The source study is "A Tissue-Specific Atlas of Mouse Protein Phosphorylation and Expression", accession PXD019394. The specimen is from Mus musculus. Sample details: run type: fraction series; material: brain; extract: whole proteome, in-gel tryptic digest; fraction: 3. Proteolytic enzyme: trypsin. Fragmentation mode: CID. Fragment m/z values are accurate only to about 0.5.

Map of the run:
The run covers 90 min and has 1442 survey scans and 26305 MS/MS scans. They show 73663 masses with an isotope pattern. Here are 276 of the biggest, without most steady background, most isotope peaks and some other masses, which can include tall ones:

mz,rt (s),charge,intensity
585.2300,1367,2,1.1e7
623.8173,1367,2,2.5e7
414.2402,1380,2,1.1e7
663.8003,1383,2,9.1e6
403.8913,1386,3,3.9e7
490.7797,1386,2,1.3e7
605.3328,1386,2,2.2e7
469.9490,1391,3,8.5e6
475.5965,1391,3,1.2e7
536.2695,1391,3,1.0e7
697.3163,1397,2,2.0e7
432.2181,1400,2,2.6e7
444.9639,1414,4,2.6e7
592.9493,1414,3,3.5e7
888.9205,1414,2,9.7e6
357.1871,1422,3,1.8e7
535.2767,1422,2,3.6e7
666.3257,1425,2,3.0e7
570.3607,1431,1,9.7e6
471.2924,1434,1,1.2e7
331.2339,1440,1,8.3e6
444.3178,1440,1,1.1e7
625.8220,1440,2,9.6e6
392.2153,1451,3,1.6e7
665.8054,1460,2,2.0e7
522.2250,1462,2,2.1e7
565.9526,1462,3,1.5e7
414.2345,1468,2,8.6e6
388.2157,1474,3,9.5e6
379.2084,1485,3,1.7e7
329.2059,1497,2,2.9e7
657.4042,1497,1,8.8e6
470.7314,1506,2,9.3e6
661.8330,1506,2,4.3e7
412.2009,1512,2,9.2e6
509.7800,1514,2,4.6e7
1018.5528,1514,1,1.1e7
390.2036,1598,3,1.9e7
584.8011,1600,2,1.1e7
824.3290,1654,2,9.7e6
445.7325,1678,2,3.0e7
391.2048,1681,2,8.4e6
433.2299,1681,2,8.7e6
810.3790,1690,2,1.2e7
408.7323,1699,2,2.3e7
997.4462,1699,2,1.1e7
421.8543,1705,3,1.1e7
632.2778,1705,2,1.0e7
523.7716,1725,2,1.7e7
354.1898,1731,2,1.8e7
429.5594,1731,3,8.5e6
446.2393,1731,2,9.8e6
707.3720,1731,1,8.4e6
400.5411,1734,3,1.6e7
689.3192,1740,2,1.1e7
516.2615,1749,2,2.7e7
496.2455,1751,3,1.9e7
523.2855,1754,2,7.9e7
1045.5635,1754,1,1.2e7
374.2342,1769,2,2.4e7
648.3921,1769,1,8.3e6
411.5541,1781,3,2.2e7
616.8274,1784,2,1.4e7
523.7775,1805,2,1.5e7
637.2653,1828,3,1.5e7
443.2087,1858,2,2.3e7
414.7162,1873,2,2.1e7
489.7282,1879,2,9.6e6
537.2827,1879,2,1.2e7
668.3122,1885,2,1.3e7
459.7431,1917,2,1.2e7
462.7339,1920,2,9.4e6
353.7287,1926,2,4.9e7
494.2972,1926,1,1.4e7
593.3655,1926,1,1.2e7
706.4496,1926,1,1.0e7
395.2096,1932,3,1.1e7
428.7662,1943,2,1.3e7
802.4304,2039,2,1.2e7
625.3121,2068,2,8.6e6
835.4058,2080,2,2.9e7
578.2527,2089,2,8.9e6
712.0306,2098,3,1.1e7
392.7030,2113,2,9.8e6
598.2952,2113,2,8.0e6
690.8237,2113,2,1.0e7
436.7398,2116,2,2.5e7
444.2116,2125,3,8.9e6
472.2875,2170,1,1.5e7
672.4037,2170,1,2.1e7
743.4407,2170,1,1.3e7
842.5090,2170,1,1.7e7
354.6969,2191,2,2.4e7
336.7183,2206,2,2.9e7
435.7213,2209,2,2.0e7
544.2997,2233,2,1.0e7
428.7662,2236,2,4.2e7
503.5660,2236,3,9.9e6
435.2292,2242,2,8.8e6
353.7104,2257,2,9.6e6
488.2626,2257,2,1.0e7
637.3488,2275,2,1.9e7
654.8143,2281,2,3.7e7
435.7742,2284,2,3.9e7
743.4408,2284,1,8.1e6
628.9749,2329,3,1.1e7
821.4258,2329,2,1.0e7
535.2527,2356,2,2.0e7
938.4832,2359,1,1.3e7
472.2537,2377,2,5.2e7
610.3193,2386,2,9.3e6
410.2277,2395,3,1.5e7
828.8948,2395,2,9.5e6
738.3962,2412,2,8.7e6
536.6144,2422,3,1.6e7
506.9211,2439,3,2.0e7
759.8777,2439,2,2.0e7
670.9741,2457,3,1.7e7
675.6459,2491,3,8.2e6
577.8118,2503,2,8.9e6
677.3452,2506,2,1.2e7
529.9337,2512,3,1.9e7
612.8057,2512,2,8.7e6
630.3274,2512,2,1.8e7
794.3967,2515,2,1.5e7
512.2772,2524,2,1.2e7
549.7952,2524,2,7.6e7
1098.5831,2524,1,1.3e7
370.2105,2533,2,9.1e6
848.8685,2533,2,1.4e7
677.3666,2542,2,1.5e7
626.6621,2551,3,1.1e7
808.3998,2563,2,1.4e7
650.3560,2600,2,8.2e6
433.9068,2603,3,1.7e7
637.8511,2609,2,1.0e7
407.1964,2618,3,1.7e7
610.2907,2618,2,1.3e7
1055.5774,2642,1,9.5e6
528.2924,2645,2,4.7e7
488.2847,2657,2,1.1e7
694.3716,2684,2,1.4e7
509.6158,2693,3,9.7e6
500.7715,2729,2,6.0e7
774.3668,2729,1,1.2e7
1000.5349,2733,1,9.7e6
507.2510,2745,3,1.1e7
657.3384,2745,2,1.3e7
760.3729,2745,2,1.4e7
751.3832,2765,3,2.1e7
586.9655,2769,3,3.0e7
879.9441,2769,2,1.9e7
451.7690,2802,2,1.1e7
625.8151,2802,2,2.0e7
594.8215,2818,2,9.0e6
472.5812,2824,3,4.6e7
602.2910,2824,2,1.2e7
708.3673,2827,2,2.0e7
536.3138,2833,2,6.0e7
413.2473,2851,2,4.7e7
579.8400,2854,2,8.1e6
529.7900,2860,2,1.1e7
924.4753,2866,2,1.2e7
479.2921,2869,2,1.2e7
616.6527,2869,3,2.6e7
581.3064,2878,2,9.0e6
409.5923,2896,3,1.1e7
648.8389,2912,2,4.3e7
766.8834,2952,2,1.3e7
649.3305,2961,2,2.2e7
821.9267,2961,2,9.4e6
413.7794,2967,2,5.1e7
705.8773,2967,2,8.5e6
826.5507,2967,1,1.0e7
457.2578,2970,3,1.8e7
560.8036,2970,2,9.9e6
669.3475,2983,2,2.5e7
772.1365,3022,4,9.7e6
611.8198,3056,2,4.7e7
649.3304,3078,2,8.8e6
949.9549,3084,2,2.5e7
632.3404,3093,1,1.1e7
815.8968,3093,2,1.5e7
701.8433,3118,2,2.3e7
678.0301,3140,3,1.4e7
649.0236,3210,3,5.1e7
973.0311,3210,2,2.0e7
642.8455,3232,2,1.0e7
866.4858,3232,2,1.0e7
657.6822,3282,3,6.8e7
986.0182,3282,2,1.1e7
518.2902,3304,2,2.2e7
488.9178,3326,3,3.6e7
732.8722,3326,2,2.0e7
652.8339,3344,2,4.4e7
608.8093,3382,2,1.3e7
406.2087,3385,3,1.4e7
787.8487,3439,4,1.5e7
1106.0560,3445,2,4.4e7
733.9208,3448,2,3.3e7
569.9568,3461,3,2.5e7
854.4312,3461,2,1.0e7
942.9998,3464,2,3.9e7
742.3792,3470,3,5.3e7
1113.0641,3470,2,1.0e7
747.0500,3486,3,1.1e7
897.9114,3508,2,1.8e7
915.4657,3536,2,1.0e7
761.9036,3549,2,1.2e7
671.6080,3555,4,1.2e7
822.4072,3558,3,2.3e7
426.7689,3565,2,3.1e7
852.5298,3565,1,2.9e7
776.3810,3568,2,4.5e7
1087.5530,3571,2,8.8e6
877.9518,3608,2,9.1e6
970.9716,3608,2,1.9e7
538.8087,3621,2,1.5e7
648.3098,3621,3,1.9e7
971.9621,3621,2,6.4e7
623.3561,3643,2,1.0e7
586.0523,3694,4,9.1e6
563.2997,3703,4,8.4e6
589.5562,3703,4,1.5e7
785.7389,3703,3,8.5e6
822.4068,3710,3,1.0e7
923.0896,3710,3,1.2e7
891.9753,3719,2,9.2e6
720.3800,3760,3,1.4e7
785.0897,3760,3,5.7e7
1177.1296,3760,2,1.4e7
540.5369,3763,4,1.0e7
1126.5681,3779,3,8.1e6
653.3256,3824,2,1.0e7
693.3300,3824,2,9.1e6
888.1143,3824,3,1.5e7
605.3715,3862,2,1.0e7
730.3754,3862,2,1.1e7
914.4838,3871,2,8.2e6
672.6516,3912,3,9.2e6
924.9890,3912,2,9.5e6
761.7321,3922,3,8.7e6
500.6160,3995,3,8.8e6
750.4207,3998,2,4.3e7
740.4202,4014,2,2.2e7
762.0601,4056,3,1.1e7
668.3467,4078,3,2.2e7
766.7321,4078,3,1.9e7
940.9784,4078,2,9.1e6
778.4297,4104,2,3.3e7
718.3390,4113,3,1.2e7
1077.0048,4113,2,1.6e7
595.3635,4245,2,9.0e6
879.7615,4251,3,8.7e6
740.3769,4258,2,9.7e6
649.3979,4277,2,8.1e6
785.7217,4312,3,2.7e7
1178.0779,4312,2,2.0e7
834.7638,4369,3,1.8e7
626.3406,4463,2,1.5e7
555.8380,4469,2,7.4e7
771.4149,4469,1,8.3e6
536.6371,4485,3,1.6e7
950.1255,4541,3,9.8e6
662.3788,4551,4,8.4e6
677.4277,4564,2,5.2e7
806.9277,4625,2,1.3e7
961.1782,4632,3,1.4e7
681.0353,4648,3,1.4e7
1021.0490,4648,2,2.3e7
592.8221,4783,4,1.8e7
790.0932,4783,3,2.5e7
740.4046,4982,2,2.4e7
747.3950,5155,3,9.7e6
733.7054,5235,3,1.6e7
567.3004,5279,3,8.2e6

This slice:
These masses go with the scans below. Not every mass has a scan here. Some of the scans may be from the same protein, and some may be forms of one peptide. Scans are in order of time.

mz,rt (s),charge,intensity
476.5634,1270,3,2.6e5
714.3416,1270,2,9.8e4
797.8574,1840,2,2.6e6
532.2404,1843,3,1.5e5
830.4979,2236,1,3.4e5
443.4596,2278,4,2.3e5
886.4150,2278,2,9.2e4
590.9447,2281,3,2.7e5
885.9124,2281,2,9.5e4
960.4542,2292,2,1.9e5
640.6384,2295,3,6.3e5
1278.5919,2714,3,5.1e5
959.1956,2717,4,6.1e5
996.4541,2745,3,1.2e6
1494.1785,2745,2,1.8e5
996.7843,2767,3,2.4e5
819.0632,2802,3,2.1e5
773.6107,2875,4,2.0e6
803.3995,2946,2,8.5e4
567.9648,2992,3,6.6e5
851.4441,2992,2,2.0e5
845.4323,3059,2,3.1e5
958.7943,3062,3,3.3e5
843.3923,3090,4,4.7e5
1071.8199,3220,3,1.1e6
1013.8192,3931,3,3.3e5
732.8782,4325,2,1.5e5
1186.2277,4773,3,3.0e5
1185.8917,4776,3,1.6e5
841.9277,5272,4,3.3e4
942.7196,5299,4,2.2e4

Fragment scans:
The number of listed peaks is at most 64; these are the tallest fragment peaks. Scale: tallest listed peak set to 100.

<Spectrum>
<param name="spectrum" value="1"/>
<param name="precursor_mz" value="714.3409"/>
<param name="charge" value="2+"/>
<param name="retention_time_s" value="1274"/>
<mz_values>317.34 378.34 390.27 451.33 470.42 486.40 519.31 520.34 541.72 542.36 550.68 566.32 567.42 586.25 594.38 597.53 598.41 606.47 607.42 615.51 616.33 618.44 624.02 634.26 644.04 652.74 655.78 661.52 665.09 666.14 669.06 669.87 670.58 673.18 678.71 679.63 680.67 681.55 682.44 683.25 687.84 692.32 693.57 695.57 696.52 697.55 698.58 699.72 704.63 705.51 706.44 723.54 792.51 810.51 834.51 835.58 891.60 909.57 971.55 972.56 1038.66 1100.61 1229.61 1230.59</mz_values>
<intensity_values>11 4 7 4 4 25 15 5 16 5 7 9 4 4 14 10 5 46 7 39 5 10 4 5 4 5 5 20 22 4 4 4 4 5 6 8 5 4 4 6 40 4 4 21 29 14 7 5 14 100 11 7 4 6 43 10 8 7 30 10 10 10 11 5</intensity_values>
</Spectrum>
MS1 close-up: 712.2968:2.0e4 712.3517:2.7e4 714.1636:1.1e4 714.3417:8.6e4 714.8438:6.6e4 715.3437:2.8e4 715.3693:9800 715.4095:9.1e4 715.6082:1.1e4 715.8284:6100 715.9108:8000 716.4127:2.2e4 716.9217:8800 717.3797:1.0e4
Sequence: VVEEHESVEQSR
Confidence: very high, 99%
From: Ubiquitin carboxyl-terminal hydrolase 32 (Usp32, F8VPZ3)
Marked peaks: {"y10-H2O²⁺": 606.47, "y7": 834.51, "y10²⁺": 615.51, "y8": 971.55, "y8²⁺": 486.40, "y11²⁺": 665.09, "y4": 519.31, "b5": 594.38, "y10": 1229.61, "y9": 1100.61, "y8 isotope": 972.56, "y5": 618.44, "y7 isotope": 835.58, "b9": 1038.66, "a5": 566.32, "b8-H2O": 891.60, "b8": 909.57, "b6": 723.54, "y3": 390.27, "b7": 810.51, "y10 isotope": 1230.59, "y4 isotope": 520.34, "b7-H2O": 792.51}

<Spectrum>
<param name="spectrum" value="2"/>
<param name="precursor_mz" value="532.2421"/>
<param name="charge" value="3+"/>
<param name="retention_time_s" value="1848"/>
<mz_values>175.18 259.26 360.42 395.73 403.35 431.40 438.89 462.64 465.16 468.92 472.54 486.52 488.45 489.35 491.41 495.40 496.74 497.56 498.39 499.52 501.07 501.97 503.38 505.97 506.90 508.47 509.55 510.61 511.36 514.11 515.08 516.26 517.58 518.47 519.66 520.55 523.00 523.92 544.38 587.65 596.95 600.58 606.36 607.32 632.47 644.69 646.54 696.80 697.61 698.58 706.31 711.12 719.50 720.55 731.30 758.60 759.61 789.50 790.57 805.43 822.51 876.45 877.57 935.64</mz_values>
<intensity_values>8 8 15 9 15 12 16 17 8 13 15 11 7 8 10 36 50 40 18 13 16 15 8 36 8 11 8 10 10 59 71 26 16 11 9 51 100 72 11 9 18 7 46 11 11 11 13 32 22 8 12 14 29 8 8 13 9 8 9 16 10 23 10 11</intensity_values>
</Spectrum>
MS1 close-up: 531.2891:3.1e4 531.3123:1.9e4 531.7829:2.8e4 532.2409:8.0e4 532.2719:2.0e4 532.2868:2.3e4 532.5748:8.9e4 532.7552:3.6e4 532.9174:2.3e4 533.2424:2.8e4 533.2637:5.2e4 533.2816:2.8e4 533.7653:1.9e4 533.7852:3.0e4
Sequence: SSEVGTDEALDDTQK
Confidence: very high, 99%
From: STE20-like serine/threonine-protein kinase (Slk, O54988)
Marked peaks: {"y5": 606.36, "b10²⁺": 495.40, "y6": 719.50, "b9": 876.45, "y11²⁺": 596.95, "b9²⁺": 438.89, "b8": 805.43, "y6²⁺": 360.42, "b4 or b8²⁺": 403.35, "y13²⁺": 711.12, "y12²⁺": 646.54, "b10-H2O²⁺": 486.52, "y5 isotope": 607.32, "y4": 491.41, "b9 isotope": 877.57, "y7²⁺": 395.73, "y7": 790.57, "y6 isotope": 720.55, "b2": 175.18}

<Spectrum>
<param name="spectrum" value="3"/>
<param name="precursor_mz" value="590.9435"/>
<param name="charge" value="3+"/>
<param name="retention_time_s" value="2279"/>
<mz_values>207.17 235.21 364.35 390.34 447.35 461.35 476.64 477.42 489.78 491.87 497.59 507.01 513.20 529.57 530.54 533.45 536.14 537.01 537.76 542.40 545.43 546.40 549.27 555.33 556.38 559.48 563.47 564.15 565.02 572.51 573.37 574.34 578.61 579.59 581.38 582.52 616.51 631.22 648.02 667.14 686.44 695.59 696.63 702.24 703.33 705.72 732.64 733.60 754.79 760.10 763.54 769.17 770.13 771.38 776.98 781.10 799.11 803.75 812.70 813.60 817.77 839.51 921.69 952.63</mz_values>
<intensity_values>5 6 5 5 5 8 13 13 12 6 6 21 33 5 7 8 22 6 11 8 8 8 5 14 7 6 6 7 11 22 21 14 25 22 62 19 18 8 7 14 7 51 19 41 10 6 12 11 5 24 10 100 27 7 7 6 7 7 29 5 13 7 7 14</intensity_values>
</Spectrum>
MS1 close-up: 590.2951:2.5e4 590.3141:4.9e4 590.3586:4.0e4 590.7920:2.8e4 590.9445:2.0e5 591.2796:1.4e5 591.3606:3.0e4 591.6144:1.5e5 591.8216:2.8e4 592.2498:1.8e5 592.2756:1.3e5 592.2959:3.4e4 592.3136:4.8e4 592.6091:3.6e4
Sequence: FSFGTAAHPIEHGEDR
Confidence: very high, 99%
From: Ubiquitin carboxyl-terminal hydrolase 32 (Usp32, F8VPZ3)
Marked peaks: {"y14²⁺": 769.17, "y13²⁺": 695.59, "y14³⁺": 513.20, "y15²⁺": 812.70, "y14-H2O²⁺": 760.10, "y11²⁺": 616.51, "y12²⁺": 667.14, "y8": 952.63, "y8²⁺": 476.64, "y9²⁺": 545.43, "b15²⁺": 799.11, "b2": 235.21, "a2": 207.17}

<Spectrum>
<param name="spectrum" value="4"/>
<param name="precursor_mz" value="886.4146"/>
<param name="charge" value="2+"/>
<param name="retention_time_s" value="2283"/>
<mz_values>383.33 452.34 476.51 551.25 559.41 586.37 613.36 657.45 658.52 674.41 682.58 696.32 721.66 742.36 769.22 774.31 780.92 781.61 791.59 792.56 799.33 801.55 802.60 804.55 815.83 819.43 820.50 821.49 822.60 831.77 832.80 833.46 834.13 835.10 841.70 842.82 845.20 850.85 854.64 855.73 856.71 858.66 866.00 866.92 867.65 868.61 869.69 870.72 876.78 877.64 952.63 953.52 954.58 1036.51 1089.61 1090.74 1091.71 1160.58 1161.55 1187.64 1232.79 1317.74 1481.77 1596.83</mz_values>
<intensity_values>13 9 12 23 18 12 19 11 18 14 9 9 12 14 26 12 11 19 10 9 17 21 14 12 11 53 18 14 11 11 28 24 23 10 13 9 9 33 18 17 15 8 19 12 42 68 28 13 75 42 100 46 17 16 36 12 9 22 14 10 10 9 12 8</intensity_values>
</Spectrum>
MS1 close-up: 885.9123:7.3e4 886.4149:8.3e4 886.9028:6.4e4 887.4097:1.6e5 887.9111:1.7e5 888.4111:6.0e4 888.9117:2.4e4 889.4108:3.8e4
Sequence: FSFGTAAHPIEHGEDR selected as M+1
Confidence: very high, 99%
From: Ubiquitin carboxyl-terminal hydrolase 32 (Usp32, F8VPZ3)
Marked peaks: {"y8": 952.63, "p-H2O²⁺": 876.78, "b8": 819.43, "y8 isotope": 953.52, "y9": 1089.61, "y14²⁺": 769.22, "y10": 1160.58, "b8-H2O": 801.55, "y5": 613.36, "b8 isotope": 820.50, "y6": 742.36, "y10 isotope": 1161.55, "b8-H2O isotope": 802.60, "b14": 1481.77, "y9 isotope": 1090.74, "b15": 1596.83}

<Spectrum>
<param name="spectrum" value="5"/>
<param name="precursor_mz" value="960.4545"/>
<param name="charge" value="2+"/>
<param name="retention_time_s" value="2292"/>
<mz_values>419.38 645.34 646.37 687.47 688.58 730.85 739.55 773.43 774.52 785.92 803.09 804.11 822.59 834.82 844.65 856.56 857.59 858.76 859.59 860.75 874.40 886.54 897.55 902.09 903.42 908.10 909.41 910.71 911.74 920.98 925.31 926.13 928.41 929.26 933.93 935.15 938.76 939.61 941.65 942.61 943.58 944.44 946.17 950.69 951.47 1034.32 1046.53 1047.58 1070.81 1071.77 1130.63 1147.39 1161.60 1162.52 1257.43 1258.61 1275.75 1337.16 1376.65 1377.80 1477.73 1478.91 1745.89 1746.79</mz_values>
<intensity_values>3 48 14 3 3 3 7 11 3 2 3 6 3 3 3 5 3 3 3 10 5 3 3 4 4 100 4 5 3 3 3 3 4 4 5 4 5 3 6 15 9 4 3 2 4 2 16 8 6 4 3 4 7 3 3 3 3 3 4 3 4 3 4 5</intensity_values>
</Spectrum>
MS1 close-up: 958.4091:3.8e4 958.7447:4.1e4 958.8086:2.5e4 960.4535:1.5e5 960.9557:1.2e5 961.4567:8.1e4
Sequence: VTLETNTDC(cam)LKPEEDR
Confidence: very high, 99%
From: STE20-like serine/threonine-protein kinase (Slk, O54988)
Marked peaks: {"y5": 645.34, "y8": 1046.53, "y5 isotope": 646.37, "y6": 773.43, "y14²⁺": 860.75, "y8 isotope": 1047.58, "y9": 1161.60, "y12²⁺": 739.55, "b8": 874.40, "b8-H2O": 856.56, "b15 isotope": 1746.79, "b15": 1745.89, "y11": 1376.65, "p-H2O²⁺": 951.47, "y12": 1477.73, "y7": 886.54, "b11": 1275.75, "y12 isotope": 1478.91, "b8-H2O isotope": 857.59, "b10-NH3": 1130.63, "y3": 419.38, "b11-NH3": 1258.61, "y9 isotope": 1162.52, "y11 isotope": 1377.80, "y6 isotope": 774.52}

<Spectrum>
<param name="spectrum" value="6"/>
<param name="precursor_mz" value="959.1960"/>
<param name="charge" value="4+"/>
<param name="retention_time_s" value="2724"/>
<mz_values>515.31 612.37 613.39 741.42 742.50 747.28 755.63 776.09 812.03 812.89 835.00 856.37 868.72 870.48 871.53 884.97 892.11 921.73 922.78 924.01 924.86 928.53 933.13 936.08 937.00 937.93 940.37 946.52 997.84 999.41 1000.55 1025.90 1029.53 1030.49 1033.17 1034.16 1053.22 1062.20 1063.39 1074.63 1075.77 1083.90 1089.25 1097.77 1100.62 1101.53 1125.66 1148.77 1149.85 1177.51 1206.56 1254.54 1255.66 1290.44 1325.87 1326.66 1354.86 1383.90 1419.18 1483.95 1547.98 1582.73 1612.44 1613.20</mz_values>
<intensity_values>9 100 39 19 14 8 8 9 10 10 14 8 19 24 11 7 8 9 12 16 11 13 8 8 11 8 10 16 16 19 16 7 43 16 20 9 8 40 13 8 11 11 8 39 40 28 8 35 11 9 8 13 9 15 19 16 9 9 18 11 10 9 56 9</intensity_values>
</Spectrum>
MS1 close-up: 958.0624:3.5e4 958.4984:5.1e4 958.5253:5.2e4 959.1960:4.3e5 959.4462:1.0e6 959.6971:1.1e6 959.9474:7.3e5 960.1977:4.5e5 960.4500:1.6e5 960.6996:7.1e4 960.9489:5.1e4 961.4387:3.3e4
Sequence: AAQSGEGDEALAPTQTLAEKPTEGPEAGGAEEEPPGGER
Confidence: high, 90%
From: STE20-like serine/threonine-protein kinase (Slk, O54988)
Marked peaks: {"y6": 612.37, "b11": 1029.53, "b12": 1100.62, "y21²⁺": 1062.20, "y6 isotope": 613.39, "y22²⁺": 1097.77, "b23²⁺": 1148.77, "b12 isotope": 1101.53, "y8": 870.48, "b27²⁺": 1325.87, "y7": 741.42, "y9": 999.41, "y9 isotope": 1000.55, "b11 isotope": 1030.49, "b26²⁺": 1290.44, "y8 isotope": 871.53, "y5": 515.31, "y13": 1255.66, "y28³⁺": 936.08, "y21-H2O²⁺": 1053.22, "b18²⁺": 856.37, "y18²⁺": 884.97}

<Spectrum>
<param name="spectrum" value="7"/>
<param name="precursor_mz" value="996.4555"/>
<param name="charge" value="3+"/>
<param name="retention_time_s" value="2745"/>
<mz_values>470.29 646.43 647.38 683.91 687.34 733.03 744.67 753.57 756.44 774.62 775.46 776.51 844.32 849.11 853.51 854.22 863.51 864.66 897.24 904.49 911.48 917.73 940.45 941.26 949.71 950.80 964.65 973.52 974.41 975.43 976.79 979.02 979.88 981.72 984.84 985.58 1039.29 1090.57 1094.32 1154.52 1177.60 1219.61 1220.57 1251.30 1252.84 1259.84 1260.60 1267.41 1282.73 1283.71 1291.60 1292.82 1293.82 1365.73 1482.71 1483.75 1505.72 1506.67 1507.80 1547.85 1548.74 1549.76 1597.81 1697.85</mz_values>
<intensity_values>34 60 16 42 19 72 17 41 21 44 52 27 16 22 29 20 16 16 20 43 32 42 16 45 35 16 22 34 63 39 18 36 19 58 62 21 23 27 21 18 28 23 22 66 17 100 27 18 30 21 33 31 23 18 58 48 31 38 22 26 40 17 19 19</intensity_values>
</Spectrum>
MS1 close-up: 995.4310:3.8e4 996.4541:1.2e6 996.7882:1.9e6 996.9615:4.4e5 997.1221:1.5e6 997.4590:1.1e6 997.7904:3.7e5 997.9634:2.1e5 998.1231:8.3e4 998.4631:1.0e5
Sequence: LENLPDTQDQQTVDVNSVSEENENNR
Confidence: very high, 99%
From: STE20-like serine/threonine-protein kinase (Slk, O54988)
Marked peaks: {"y22²⁺": 1259.84, "b13-H2O²⁺": 733.03, "y8-NH3": 974.41, "y5": 646.43, "y17²⁺": 981.72, "b13": 1482.71, "y6": 775.46, "b13 isotope": 1483.75, "y7": 904.49, "y16²⁺": 917.73, "y13²⁺": 753.57, "y8-NH3 isotope": 975.43, "b17²⁺": 949.71, "b4": 470.29, "y11": 1291.60, "b8": 911.48, "y13": 1505.72, "b11": 1282.73, "y15²⁺": 853.51, "y10": 1177.60, "y6 isotope": 776.51, "y9": 1090.57, "y18²⁺": 1039.29, "b22-H2O²⁺": 1219.61, "b15²⁺": 849.11, "b11 isotope": 1283.71, "b16-H2O²⁺": 897.24, "b14": 1597.81, "b12-H2O": 1365.73, "b10": 1154.52, "b17-H2O²⁺": 940.45, "y5 isotope": 647.38}

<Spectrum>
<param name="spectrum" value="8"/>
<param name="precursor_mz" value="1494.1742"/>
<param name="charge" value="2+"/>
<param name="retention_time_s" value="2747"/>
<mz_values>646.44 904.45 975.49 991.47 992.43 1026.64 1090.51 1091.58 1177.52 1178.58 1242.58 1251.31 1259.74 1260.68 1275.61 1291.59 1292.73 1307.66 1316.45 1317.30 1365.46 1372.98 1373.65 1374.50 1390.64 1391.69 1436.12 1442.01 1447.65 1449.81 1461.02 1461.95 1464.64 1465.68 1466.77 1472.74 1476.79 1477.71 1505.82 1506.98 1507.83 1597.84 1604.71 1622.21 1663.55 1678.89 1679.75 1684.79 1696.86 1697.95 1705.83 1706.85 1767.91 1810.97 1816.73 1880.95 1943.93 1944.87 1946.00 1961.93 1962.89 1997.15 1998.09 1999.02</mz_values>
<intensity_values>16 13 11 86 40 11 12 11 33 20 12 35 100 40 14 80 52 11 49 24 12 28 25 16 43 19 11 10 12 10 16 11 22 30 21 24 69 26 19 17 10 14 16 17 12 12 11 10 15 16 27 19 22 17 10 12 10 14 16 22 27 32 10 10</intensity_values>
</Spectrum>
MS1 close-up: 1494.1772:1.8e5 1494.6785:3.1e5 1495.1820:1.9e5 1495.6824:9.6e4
Same neutral mass as scan 7, in a different charge state and at about the same time. The peaks in common include scan 7's b14, y5, y7, y9, y10, y11, y13 and y22²⁺.
Sequence: LENLPDTQDQQTVDVNSVSEENENNR
Confidence: very high, 99%
From: STE20-like serine/threonine-protein kinase (Slk, O54988)
Marked peaks: {"y22²⁺": 1259.74, "y8": 991.47, "y11": 1291.59, "y11 isotope": 1292.73, "y23²⁺": 1316.45, "y12": 1390.64, "y8 isotope": 992.43, "y10": 1177.52, "b18": 1997.15, "b13-NH3": 1465.68, "y17 isotope": 1962.89, "y15": 1705.83, "y17": 1961.93, "b13-NH3 isotope": 1466.77, "y10 isotope": 1178.58, "y12 isotope": 1391.69, "y13": 1505.82, "y15 isotope": 1706.85, "b16": 1810.97, "y13 isotope": 1506.98, "y14": 1604.71, "y17-NH3 isotope": 1946.00, "y5": 646.44, "b15 isotope": 1697.95, "b15": 1696.86, "y17-NH3": 1944.87, "b14": 1597.84, "y7": 904.45, "y9": 1090.51, "b15-H2O": 1678.89, "b17-NH3": 1880.95, "b15-H2O isotope": 1679.75, "b9": 1026.64, "b18 isotope": 1998.09, "y17-H2O": 1943.93}

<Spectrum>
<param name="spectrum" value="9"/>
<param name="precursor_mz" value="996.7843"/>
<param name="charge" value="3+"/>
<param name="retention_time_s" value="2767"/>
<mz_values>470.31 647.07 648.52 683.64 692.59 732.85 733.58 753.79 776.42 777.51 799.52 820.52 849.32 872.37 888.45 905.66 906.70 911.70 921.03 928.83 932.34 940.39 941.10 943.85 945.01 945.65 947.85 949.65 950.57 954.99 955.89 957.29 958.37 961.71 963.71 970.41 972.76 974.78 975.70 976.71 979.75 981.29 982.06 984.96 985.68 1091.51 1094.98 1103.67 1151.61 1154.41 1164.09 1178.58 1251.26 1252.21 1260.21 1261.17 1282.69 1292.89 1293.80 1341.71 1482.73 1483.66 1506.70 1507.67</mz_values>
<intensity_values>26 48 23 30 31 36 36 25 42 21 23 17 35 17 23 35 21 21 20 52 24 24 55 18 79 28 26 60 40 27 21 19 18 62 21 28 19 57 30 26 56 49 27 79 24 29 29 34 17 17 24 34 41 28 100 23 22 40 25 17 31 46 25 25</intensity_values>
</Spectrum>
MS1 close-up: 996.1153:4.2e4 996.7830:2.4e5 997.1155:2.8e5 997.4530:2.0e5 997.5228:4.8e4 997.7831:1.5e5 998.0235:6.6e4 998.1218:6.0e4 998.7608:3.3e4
Sequence: LENLPDTQDQQTVDVNSVSEEN(deam)ENNR
Confidence: low, 40%
Alternatives: LENLPDTQDQQTVDVNSVSEENENN(deam)R, very low, 30%; LENLPDTQDQQTVDVNSVSEENEN(deam)NR, very low, 30%
From: STE20-like serine/threonine-protein kinase (Slk, O54988)
Marked peaks, taking the likeliest candidate: {"y22²⁺": 1260.21, "b17²⁺": 949.65, "y11²⁺ or y5": 647.07, "y6": 776.42, "b15²⁺": 849.32, "y10": 1178.58, "y19²⁺": 1103.67, "b13": 1482.73, "y9": 1091.51, "b4": 470.31, "y13 isotope": 1507.67, "y13": 1506.70, "y13²⁺": 753.79, "y7-NH3": 888.45, "b14²⁺": 799.52, "b11": 1282.69, "y6 isotope": 777.51, "b8": 911.70, "b24-H2O²⁺": 1341.71, "y20²⁺ or b10": 1154.41}

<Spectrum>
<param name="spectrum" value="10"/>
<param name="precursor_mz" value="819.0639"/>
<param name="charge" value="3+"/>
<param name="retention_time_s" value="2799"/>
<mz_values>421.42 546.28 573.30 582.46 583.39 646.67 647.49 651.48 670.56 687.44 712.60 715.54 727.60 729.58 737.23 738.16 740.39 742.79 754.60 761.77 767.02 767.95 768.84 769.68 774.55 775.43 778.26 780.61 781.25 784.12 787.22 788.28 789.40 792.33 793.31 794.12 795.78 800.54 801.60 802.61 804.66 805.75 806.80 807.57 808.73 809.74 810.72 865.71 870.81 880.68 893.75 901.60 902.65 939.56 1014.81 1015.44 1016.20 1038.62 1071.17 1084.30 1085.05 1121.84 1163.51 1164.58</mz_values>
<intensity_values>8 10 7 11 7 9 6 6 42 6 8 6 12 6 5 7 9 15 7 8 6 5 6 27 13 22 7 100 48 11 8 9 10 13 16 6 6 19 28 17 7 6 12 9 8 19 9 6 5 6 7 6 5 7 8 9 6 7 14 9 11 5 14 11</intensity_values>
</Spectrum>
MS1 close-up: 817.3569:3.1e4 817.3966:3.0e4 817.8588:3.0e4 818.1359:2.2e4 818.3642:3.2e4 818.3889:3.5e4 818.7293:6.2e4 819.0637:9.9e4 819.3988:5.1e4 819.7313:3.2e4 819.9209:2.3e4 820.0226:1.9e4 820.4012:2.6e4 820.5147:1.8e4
Sequence: DPTLC(cam)QHKPLTPQGDDFSELR selected as M+1
Confidence: very high, 98%
From: Ubiquitin carboxyl-terminal hydrolase 32 (Usp32, F8VPZ3)
Marked peaks: {"y20³⁺": 780.61, "y10": 1163.51, "y18²⁺": 1071.17, "y10 isotope": 1164.58, "y10²⁺": 582.46, "b11²⁺": 646.67, "b19²⁺": 1084.30, "b14²⁺": 787.22, "y13²⁺": 738.16, "y5": 651.48, "y19²⁺": 1121.84}

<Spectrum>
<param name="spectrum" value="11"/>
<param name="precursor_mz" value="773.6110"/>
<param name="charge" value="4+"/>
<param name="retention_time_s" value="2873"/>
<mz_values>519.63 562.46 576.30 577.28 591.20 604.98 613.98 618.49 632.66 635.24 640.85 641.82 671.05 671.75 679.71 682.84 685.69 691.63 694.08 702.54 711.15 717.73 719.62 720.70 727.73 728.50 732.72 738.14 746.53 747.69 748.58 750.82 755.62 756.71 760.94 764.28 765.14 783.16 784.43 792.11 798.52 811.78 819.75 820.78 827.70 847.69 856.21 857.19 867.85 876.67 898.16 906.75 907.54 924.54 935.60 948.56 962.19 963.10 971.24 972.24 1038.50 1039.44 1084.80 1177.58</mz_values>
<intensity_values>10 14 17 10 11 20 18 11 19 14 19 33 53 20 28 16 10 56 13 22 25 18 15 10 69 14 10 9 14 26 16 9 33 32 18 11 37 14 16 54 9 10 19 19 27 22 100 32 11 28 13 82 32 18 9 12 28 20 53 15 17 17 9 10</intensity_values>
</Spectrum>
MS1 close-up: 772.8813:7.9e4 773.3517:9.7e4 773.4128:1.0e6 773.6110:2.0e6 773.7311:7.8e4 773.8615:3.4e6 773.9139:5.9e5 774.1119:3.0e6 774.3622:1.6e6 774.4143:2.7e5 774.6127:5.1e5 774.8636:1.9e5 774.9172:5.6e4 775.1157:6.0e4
Sequence: AVDEHASDVNLETGAELNDQTVGIHEN(deam)GR
Confidence: moderate, 70%
Alternatives: anything else, very low, 30%
From: STE20-like serine/threonine-protein kinase (Slk, O54988), if the peptide is right
Marked peaks: {"y16²⁺": 856.21, "y17²⁺": 906.75, "b13²⁺": 691.63, "y14²⁺": 792.11, "y18²⁺": 971.24, "y12²⁺": 671.05, "b15²⁺": 755.62, "b17²⁺": 876.67, "y15²⁺": 827.70, "b12²⁺": 640.85, "b9 or b18-H2O²⁺": 924.54, "b10": 1038.50, "b11²⁺": 576.30, "y20²⁺": 1084.80}

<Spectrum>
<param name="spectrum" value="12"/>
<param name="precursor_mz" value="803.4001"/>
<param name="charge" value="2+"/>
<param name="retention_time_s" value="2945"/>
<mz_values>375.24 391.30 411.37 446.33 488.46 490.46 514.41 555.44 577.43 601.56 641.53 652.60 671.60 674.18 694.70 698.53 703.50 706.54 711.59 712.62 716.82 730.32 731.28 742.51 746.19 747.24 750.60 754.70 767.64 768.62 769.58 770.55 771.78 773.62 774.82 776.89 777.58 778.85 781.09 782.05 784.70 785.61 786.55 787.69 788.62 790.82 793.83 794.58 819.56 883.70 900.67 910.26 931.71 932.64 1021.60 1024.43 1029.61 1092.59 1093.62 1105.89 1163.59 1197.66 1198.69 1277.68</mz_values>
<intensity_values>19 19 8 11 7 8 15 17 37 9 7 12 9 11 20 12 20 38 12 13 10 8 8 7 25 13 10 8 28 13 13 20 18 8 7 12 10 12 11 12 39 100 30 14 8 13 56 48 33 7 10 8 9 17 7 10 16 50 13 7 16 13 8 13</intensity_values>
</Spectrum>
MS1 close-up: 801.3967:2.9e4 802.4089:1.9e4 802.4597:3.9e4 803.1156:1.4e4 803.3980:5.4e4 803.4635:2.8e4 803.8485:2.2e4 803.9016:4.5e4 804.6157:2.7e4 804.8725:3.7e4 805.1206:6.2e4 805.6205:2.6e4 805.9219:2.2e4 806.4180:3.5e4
Sequence: LSQNAC(cam)ILESVSER
Confidence: very high, 99%
From: STE20-like serine/threonine-protein kinase (Slk, O54988)
Marked peaks: {"y9": 1092.59, "y6": 706.54, "y5": 577.43, "y7": 819.56, "y12²⁺": 703.50, "b7-NH3": 770.55, "y3": 391.30, "y8": 932.64, "y10": 1163.59, "b9": 1029.61, "b5": 514.41, "b7-H2O": 769.58, "b11-H2O": 1197.66, "y11": 1277.68, "y9 isotope": 1093.62, "b8": 900.67, "y4": 490.46, "b8-NH3": 883.70}

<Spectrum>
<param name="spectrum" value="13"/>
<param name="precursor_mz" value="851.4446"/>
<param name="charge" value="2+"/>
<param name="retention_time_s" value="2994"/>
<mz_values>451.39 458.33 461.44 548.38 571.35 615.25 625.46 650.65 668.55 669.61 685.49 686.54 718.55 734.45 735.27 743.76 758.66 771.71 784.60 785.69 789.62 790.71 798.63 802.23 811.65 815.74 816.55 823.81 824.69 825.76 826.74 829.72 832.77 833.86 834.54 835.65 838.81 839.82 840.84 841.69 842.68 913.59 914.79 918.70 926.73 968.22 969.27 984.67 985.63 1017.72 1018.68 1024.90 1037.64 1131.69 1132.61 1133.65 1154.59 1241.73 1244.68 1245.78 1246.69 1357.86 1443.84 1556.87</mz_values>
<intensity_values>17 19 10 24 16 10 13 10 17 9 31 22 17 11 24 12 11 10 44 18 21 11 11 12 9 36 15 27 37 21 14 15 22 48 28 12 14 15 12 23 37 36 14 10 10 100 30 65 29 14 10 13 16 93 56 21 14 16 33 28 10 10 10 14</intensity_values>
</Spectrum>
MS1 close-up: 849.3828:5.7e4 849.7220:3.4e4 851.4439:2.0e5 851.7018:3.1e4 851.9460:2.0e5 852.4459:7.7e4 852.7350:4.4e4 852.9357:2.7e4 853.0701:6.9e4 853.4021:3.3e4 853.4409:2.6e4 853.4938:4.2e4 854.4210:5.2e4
Sequence: SEQILFAEVHSSNIK
Confidence: very high, 99%
From: Ubiquitin carboxyl-terminal hydrolase 32 (Usp32, F8VPZ3)
Marked peaks: {"y10": 1131.69, "y9": 984.67, "y10 isotope": 1132.61, "y7": 784.60, "p-H2O²⁺": 842.68, "y8": 913.59, "y11": 1244.68, "y6": 685.49, "y9 isotope": 985.63, "y11 isotope": 1245.78, "y5": 548.38, "b7": 789.62, "b4": 458.33, "y7 isotope": 785.69, "b6": 718.55, "b11": 1241.73, "b5": 571.35, "b10": 1154.59, "b9": 1017.72, "y8 isotope": 914.79, "y13²⁺": 743.76, "b7 isotope": 790.71, "y12": 1357.86, "y4": 461.44, "b9 isotope": 1018.68, "b8": 918.70}

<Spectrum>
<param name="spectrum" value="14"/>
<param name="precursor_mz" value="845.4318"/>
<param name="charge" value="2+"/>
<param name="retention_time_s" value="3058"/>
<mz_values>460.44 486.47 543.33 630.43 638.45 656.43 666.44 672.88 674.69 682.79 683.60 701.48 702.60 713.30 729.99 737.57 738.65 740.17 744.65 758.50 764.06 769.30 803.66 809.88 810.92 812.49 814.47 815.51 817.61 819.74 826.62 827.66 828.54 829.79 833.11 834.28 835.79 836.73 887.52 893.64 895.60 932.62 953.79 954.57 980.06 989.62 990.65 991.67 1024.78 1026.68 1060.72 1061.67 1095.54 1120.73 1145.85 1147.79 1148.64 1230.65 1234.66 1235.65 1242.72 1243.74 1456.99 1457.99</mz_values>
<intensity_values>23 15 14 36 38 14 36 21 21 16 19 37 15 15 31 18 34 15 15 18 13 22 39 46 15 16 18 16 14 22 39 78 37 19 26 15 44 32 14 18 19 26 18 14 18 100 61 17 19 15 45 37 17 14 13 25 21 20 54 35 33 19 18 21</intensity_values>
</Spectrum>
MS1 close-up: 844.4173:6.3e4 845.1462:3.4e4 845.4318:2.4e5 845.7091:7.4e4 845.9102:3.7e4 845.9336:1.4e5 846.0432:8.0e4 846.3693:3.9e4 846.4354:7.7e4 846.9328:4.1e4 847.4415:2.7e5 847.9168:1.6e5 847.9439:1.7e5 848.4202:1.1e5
Sequence: VDIQSSAGEEDVLLSK
Confidence: very high, 99%
From: Ubiquitin carboxyl-terminal hydrolase 32 (Usp32, F8VPZ3)
Marked peaks: {"y9": 989.62, "y9 isotope": 990.65, "y12": 1234.66, "y10": 1060.72, "y7": 803.66, "b7": 701.48, "y10 isotope": 1061.67, "b6": 630.43, "y12 isotope": 1235.65, "y14²⁺": 738.65, "y8": 932.62, "y11": 1147.79, "y4": 460.44, "y11 isotope": 1148.64, "b12": 1230.65, "b8": 758.50, "b7 isotope": 702.60, "b9": 887.52, "b5": 543.33}

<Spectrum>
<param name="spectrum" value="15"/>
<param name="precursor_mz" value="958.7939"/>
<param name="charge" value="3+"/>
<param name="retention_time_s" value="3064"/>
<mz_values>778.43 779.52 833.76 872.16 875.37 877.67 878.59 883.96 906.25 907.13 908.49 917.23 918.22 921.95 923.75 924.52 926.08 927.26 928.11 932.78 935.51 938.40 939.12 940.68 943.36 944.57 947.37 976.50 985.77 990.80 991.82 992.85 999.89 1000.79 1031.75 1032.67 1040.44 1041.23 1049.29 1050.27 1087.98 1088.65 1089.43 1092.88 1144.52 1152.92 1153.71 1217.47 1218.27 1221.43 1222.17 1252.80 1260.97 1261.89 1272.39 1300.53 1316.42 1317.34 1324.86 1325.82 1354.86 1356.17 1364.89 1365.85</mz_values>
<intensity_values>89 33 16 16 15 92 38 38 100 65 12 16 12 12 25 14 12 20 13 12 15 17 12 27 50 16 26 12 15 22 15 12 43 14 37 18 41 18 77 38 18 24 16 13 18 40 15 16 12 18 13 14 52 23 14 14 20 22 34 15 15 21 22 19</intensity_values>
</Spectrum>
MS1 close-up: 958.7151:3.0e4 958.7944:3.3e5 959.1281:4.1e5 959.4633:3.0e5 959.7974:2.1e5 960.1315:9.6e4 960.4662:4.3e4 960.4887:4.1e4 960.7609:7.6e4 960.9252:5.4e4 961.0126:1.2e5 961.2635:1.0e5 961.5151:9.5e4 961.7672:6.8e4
Sequence: LIQSEEINDTHIQTM(ox)DLVSQETGEK
Confidence: very high, 99%
From: STE20-like serine/threonine-protein kinase (Slk, O54988)
Marked peaks: {"y8": 877.67, "y7": 778.43, "b18²⁺": 1049.29, "y22²⁺": 1260.97, "b16²⁺": 943.36, "b17²⁺": 999.89, "y20²⁺": 1152.92, "y8 isotope": 878.59, "y18²⁺": 1031.75, "y23²⁺": 1324.86, "y7 isotope": 779.52, "y9 or b17-H2O²⁺": 990.80, "b24²⁺": 1364.89, "b21²⁺": 1221.43, "y16²⁺": 917.23, "y21²⁺": 1217.47, "y11": 1252.80, "b23²⁺": 1300.53, "b19²⁺": 1092.88}

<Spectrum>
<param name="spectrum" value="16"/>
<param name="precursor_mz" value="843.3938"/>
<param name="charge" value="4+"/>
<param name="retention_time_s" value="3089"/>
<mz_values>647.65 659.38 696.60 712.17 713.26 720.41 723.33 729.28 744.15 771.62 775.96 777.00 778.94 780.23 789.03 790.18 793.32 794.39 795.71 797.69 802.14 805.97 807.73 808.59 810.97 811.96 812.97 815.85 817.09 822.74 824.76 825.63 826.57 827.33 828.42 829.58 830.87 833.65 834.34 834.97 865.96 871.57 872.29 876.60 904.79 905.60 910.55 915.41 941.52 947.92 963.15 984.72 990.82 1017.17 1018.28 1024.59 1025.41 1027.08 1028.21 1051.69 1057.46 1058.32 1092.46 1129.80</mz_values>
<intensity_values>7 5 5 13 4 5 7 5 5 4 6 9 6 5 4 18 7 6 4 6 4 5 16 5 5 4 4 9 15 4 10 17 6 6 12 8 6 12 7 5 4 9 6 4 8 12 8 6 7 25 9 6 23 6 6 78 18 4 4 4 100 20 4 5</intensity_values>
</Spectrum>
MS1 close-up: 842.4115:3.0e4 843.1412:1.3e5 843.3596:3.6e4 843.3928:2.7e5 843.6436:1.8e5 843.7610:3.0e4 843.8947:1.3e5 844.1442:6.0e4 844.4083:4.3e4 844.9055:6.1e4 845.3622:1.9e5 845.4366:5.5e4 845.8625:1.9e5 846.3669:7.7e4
Sequence: AEVTEEVEDGKEEDEEEEAENALPIPANKR selected as M+1
Confidence: moderate, 70%
Alternatives: AEVTEEVEDGKEEDEEEEAEN(deam)ALPIPANKR, very low, 15%; anything else, very low, 15%
From: STE20-like serine/threonine-protein kinase (Slk, O54988), if the peptide is right
Marked peaks, taking the likeliest candidate: {"y28³⁺": 1057.46, "y27³⁺": 1024.59, "y26³⁺": 990.82, "y21³⁺": 790.18, "y13²⁺": 712.17, "y16²⁺": 905.60, "y23³⁺": 871.57, "y17²⁺": 963.15, "b6": 659.38}

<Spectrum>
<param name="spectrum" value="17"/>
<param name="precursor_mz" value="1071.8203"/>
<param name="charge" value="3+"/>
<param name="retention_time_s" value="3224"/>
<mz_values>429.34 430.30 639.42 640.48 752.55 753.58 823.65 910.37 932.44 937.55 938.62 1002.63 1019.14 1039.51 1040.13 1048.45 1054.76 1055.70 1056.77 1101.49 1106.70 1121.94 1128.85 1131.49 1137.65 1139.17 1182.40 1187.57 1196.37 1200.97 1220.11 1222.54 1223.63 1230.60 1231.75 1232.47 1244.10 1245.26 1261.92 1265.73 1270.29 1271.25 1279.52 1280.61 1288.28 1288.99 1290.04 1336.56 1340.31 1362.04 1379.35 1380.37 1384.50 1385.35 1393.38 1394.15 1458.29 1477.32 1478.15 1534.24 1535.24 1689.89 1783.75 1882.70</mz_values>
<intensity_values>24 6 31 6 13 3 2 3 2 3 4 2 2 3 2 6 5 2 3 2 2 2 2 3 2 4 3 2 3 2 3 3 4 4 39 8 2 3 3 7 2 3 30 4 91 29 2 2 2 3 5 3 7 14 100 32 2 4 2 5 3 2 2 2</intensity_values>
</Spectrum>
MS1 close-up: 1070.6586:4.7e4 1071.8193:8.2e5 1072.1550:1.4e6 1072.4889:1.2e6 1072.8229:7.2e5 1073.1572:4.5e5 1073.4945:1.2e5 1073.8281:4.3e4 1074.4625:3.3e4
Sequence: AEVTEEVEDGKEEDEEEEAENALPIPANK
Confidence: high, 90%
From: STE20-like serine/threonine-protein kinase (Slk, O54988)
Marked peaks: {"b25²⁺": 1393.38, "b23²⁺": 1288.28, "b22²⁺": 1231.75, "y6": 639.42, "b23-H2O²⁺ or b23-NH3²⁺": 1279.52, "y4": 429.34, "y7": 752.55, "y4 isotope": 430.30, "y6 isotope": 640.48, "b28²⁺": 1534.24, "b20²⁺": 1139.17, "b27²⁺": 1477.32, "y25³⁺": 938.62, "y7 isotope": 753.58, "b22-H2O²⁺": 1222.54, "b21²⁺": 1196.37, "y9": 937.55, "b15": 1689.89, "y11": 1137.65, "y8": 823.65, "b11": 1187.57}

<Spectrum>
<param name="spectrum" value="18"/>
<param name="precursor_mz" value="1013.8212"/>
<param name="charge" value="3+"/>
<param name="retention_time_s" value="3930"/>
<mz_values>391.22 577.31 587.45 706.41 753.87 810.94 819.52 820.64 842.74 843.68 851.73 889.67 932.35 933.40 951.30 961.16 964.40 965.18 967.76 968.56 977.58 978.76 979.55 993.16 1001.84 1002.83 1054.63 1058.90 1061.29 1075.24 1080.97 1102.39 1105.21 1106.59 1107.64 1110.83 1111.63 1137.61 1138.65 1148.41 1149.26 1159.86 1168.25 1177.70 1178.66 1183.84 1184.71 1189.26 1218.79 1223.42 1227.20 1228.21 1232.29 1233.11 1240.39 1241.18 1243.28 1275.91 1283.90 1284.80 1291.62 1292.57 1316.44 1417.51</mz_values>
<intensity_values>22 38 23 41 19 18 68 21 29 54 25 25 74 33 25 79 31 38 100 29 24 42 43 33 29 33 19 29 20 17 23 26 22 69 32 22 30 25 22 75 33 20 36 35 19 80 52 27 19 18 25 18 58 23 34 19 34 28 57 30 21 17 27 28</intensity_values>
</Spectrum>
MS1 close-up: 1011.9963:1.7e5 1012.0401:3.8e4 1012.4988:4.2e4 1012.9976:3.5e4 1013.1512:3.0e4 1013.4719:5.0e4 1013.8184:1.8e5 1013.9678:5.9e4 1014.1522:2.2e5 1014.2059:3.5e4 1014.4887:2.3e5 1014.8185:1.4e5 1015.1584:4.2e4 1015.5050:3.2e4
Compared with scan 12, this peptide measures about 1433.66 Da heavier. The peaks in common include scan 12's y3, y5, y6 and y7.
Sequence: ASSDLSIASSEEDKLSQNAC(pam)ILESVSER
Confidence: moderate, 75%
Alternatives: anything else, very low, 25%
From: STE20-like serine/threonine-protein kinase (Slk, O54988), if the peptide is right
Marked peaks: {"b19²⁺": 967.76, "y21²⁺": 1183.84, "y26³⁺": 961.16, "y20²⁺": 1148.41, "y9": 1106.59, "y7": 819.52, "b23²⁺": 1232.29, "y23²⁺": 1283.90, "y6": 706.41, "y5": 577.31, "y10": 1177.70, "y22²⁺": 1240.39, "y9 isotope": 1107.64, "b24²⁺": 1275.91, "b25-H2O²⁺": 1316.44, "y3": 391.22, "y7 isotope": 820.64, "y11": 1291.62, "y18²⁺": 1061.29, "y10 isotope": 1178.66, "b20²⁺": 1054.63}

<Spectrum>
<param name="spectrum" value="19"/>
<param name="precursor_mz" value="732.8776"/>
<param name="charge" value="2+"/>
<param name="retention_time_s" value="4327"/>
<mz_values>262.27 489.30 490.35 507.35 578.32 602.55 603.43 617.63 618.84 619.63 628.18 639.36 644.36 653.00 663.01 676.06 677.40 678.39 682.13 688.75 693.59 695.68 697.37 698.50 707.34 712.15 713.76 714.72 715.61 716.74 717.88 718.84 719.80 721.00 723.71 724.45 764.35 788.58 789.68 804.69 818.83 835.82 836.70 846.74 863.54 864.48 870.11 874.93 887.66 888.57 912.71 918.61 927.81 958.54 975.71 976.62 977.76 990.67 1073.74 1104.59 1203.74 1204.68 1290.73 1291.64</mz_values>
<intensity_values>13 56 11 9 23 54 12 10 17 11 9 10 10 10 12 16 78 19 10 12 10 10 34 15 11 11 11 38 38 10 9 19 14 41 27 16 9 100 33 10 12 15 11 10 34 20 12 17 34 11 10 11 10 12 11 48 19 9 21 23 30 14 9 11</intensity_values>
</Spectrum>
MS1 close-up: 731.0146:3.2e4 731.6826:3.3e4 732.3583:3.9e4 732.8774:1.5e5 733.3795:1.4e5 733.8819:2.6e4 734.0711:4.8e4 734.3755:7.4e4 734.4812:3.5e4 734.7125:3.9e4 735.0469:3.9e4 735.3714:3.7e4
Sequence: DLYDAVWIQVSR
Confidence: very high, 99%
From: Ubiquitin carboxyl-terminal hydrolase 32 (Usp32, F8VPZ3)
Marked peaks: {"y6": 788.58, "b6": 677.40, "y4 or b4-H2O": 489.30, "y5": 602.55, "b8": 976.62, "b7": 863.54, "y7": 887.66, "y6 isotope": 789.68, "b10": 1203.74, "b9": 1104.59, "b5": 578.32, "y9": 1073.74, "b7 isotope": 864.48, "b6 isotope": 678.39, "b8 isotope": 977.76, "b10 isotope": 1204.68, "y2": 262.27, "y8 or b8-H2O": 958.54, "y5 isotope": 603.43, "y7 isotope": 888.57, "b11": 1290.73, "b4": 507.35}

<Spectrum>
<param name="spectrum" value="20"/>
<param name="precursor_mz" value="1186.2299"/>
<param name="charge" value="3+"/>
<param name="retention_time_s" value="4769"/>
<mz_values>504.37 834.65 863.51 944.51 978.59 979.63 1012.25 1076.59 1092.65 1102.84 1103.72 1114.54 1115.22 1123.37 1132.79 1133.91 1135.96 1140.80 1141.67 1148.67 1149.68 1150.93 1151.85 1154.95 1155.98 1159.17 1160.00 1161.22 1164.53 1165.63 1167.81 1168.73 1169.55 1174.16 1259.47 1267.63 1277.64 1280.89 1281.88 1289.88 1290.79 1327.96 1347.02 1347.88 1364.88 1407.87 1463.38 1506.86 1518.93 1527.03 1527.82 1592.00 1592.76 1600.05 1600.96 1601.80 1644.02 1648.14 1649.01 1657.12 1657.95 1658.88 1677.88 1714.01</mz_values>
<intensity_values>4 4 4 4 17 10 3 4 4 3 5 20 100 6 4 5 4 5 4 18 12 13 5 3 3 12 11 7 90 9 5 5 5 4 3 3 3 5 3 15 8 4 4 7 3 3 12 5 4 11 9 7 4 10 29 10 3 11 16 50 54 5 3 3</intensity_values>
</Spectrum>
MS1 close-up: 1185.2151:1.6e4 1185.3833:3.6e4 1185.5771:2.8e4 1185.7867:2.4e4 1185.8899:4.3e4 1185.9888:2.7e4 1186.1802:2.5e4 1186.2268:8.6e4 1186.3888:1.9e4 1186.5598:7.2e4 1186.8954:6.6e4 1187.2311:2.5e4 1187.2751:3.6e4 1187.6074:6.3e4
Sequence: ELHPDEIDTDSAYILFYEQQ(deam)GIDC(cam)AQFLPK
Confidence: moderate, 70%
Alternatives: ELHPDEIDTDSAYILFYEQ(deam)QGIDC(cam)AQFLPK, very low, 10%; ELHPDEIDTDSAYILFYEQQGIDC(cam)AQ(deam)FLPK, very low, 5%; ELHPDEIDTDSAYILFYEQQGIDC(cam)AQFLPK selected as M+1, very low, 5%
From: Ubiquitin carboxyl-terminal hydrolase 32 (Usp32, F8VPZ3)
Marked peaks, taking the likeliest candidate: {"b28²⁺": 1657.12, "b27²⁺": 1600.96, "y10": 1148.67, "y8": 978.59, "y10 isotope": 1149.68, "b25²⁺": 1463.38, "b26²⁺": 1527.03, "b14": 1600.05, "b23²⁺": 1347.88, "b19²⁺": 1140.80, "y7": 863.51, "y4": 504.37, "b18²⁺": 1076.59, "b7": 834.65, "b17²⁺": 1012.25, "y11": 1277.64}

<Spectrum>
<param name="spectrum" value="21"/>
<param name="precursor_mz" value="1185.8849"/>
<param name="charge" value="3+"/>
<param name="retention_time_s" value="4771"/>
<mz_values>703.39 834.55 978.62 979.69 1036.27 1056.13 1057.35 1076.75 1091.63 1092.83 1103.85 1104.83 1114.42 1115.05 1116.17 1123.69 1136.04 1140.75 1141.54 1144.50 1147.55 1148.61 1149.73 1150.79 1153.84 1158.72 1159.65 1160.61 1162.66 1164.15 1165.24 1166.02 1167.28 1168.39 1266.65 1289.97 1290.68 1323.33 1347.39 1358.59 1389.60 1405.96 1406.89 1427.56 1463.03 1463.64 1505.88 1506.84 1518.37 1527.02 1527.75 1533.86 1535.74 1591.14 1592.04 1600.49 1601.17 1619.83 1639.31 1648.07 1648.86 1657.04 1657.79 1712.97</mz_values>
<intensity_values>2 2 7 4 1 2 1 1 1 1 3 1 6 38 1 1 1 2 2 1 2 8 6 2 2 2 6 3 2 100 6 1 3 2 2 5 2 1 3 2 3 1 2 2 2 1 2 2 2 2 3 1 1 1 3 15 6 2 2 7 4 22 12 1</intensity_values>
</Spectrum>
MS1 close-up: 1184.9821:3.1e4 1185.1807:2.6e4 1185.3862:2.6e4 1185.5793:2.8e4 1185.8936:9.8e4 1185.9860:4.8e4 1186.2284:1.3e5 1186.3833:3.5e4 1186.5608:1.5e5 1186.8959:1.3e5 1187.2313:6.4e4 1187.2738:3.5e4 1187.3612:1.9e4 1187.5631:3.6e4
Sequence: ELHPDEIDTDSAYILFYEQQGIDC(cam)AQFLPK
Confidence: high, 90%
From: Ubiquitin carboxyl-terminal hydrolase 32 (Usp32, F8VPZ3)
Marked peaks: {"b28²⁺": 1657.04, "b27²⁺": 1600.49, "y10": 1148.61, "y8": 978.62, "y10 isotope": 1149.73, "b22²⁺": 1289.97, "y8 isotope": 979.69, "b23²⁺": 1347.39, "b19²⁺": 1140.75, "b26²⁺": 1527.02, "b7": 834.55}

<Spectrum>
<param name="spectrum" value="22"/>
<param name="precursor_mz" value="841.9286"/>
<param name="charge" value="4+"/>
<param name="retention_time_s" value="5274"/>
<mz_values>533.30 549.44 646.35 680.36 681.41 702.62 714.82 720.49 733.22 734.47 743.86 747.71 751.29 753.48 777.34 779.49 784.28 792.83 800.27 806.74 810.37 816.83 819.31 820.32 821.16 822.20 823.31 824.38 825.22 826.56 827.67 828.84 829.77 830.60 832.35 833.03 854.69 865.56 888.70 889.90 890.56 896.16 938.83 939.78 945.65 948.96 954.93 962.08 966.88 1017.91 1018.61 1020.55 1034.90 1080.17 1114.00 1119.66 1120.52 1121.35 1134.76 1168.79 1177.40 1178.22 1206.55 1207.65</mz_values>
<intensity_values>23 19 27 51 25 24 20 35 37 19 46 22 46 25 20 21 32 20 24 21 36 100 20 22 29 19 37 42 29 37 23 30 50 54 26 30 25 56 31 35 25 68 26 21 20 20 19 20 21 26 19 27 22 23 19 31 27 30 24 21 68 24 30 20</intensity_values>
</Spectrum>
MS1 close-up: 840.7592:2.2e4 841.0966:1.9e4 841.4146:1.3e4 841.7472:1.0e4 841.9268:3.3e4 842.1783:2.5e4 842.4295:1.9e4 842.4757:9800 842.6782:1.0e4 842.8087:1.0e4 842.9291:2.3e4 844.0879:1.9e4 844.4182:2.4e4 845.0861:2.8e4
Sequence: FDLETFGPLVSPPIRPSLSEGLFNAFDENR
Confidence: high, 90%
From: Ubiquitin carboxyl-terminal hydrolase 32 (Usp32, F8VPZ3)
Marked peaks: {"b22²⁺": 1177.40, "y7": 865.56, "y5": 680.36, "y6": 751.29, "b7": 810.37, "y19³⁺": 720.49, "b10": 1119.66, "b11": 1206.55, "b9": 1020.55, "y5 isotope": 681.41, "b6": 753.48, "y19²⁺": 1080.17, "y4": 533.30, "b11 isotope": 1207.65}

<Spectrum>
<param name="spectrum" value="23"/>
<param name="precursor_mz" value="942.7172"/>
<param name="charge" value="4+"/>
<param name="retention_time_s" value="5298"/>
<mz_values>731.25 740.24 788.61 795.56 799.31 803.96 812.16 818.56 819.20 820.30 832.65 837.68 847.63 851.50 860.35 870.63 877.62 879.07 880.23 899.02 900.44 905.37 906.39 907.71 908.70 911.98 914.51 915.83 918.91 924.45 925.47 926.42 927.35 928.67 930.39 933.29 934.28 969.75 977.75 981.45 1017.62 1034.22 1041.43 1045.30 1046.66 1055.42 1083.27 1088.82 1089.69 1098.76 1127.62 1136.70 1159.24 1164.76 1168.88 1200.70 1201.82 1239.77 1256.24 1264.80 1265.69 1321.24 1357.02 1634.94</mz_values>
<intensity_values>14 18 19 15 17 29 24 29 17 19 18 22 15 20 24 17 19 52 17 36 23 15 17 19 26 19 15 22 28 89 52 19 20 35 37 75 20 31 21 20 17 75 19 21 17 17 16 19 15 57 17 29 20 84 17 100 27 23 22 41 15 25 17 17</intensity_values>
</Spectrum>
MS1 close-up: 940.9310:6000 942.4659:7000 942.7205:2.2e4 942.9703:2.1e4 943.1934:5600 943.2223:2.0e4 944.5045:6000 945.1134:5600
Sequence: FKPFFPYQALQGFEEDEELIHIQQWALTEGR selected as M+1
Confidence: low, 45%
Alternatives: FKPFFPYQALQ(deam)GFEEDEELIHIQQWALTEGR, very low, 20%; FKPFFPYQ(deam)ALQGFEEDEELIHIQQWALTEGR, very low, 20%; anything else, very low, 15%
From: PDZ domain-containing protein 8 (Pdzd8, B9EJ80)
Marked peaks, taking the likeliest candidate: {"y20²⁺": 1200.70, "y29³⁺": 1164.76, "y17²⁺": 1034.22, "y18²⁺": 1098.76, "y21²⁺": 1264.80, "y16²⁺": 969.75, "y22²⁺": 1321.24, "b10": 1239.77, "b15²⁺": 915.83, "b7": 927.35, "b25³⁺": 1041.43, "y15²⁺": 911.98, "y23²⁺": 1357.02, "b8": 1055.42, "y14²⁺": 847.63}

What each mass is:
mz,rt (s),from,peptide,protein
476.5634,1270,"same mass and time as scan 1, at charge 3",VVEEHESVEQSR,Usp32
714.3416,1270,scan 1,VVEEHESVEQSR,Usp32
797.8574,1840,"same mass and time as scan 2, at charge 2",SSEVGTDEALDDTQK,Slk
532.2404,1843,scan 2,SSEVGTDEALDDTQK,Slk
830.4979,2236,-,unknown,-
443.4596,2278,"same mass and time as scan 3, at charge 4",FSFGTAAHPIEHGEDR,Usp32
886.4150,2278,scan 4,FSFGTAAHPIEHGEDR selected as M+1,Usp32
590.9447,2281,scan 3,FSFGTAAHPIEHGEDR,Usp32
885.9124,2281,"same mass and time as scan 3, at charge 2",FSFGTAAHPIEHGEDR,Usp32
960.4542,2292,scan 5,VTLETNTDC(cam)LKPEEDR,Slk
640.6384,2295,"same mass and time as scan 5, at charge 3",VTLETNTDC(cam)LKPEEDR,Slk
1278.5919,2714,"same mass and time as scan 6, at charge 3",AAQSGEGDEALAPTQTLAEKPTEGPEAGGAEEEPPGGER,Slk
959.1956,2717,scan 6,AAQSGEGDEALAPTQTLAEKPTEGPEAGGAEEEPPGGER,Slk
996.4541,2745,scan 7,LENLPDTQDQQTVDVNSVSEENENNR,Slk
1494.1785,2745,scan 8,LENLPDTQDQQTVDVNSVSEENENNR,Slk
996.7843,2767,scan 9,LENLPDTQDQQTVDVNSVSEEN(deam)ENNR (site uncertain),Slk
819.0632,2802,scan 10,DPTLC(cam)QHKPLTPQGDDFSELR selected as M+1,Usp32
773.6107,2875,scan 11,AVDEHASDVNLETGAELNDQTVGIHEN(deam)GR (uncertain),"Slk, if the peptide is right"
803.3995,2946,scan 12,LSQNAC(cam)ILESVSER,Slk
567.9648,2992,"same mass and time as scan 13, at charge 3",SEQILFAEVHSSNIK,Usp32
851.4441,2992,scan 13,SEQILFAEVHSSNIK,Usp32
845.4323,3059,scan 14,VDIQSSAGEEDVLLSK,Usp32
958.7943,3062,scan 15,LIQSEEINDTHIQTM(ox)DLVSQETGEK,Slk
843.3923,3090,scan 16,AEVTEEVEDGKEEDEEEEAENALPIPANKR selected as M+1 (uncertain),"Slk, if the peptide is right"
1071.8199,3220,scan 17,AEVTEEVEDGKEEDEEEEAENALPIPANK,Slk
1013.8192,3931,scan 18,ASSDLSIASSEEDKLSQNAC(pam)ILESVSER (uncertain),"Slk, if the peptide is right"
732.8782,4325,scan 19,DLYDAVWIQVSR,Usp32
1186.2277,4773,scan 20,ELHPDEIDTDSAYILFYEQQ(deam)GIDC(cam)AQFLPK (modification uncertain),Usp32
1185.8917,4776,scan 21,ELHPDEIDTDSAYILFYEQQGIDC(cam)AQFLPK,Usp32
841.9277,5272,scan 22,FDLETFGPLVSPPIRPSLSEGLFNAFDENR,Usp32
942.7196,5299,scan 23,FKPFFPYQALQGFEEDEELIHIQQWALTEGR selected as M+1 (modification uncertain),Pdzd8

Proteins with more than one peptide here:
- Scans 1, 3, 4, 10, 13, 14, 19, 20, 21 and 22: 8 peptides of Ubiquitin carboxyl-terminal hydrolase 32 (Usp32, F8VPZ3). These scans cover residues 215-244, 431-446, 961-975, 1117-1128, 1215-1226, 1316-1336, 1345-1360 and 1548-1577 of its 1604 residues.
- Scans 2, 5, 6, 7, 8, 9, 12, 15 and 17: 7 peptides of STE20-like serine/threonine-protein kinase (Slk, O54988). These scans cover residues 309-337, 353-366, 428-469, 481-505, 542-556 and 563-601 of its 1233 residues. Scans 11, 16 and 18 may belong here too.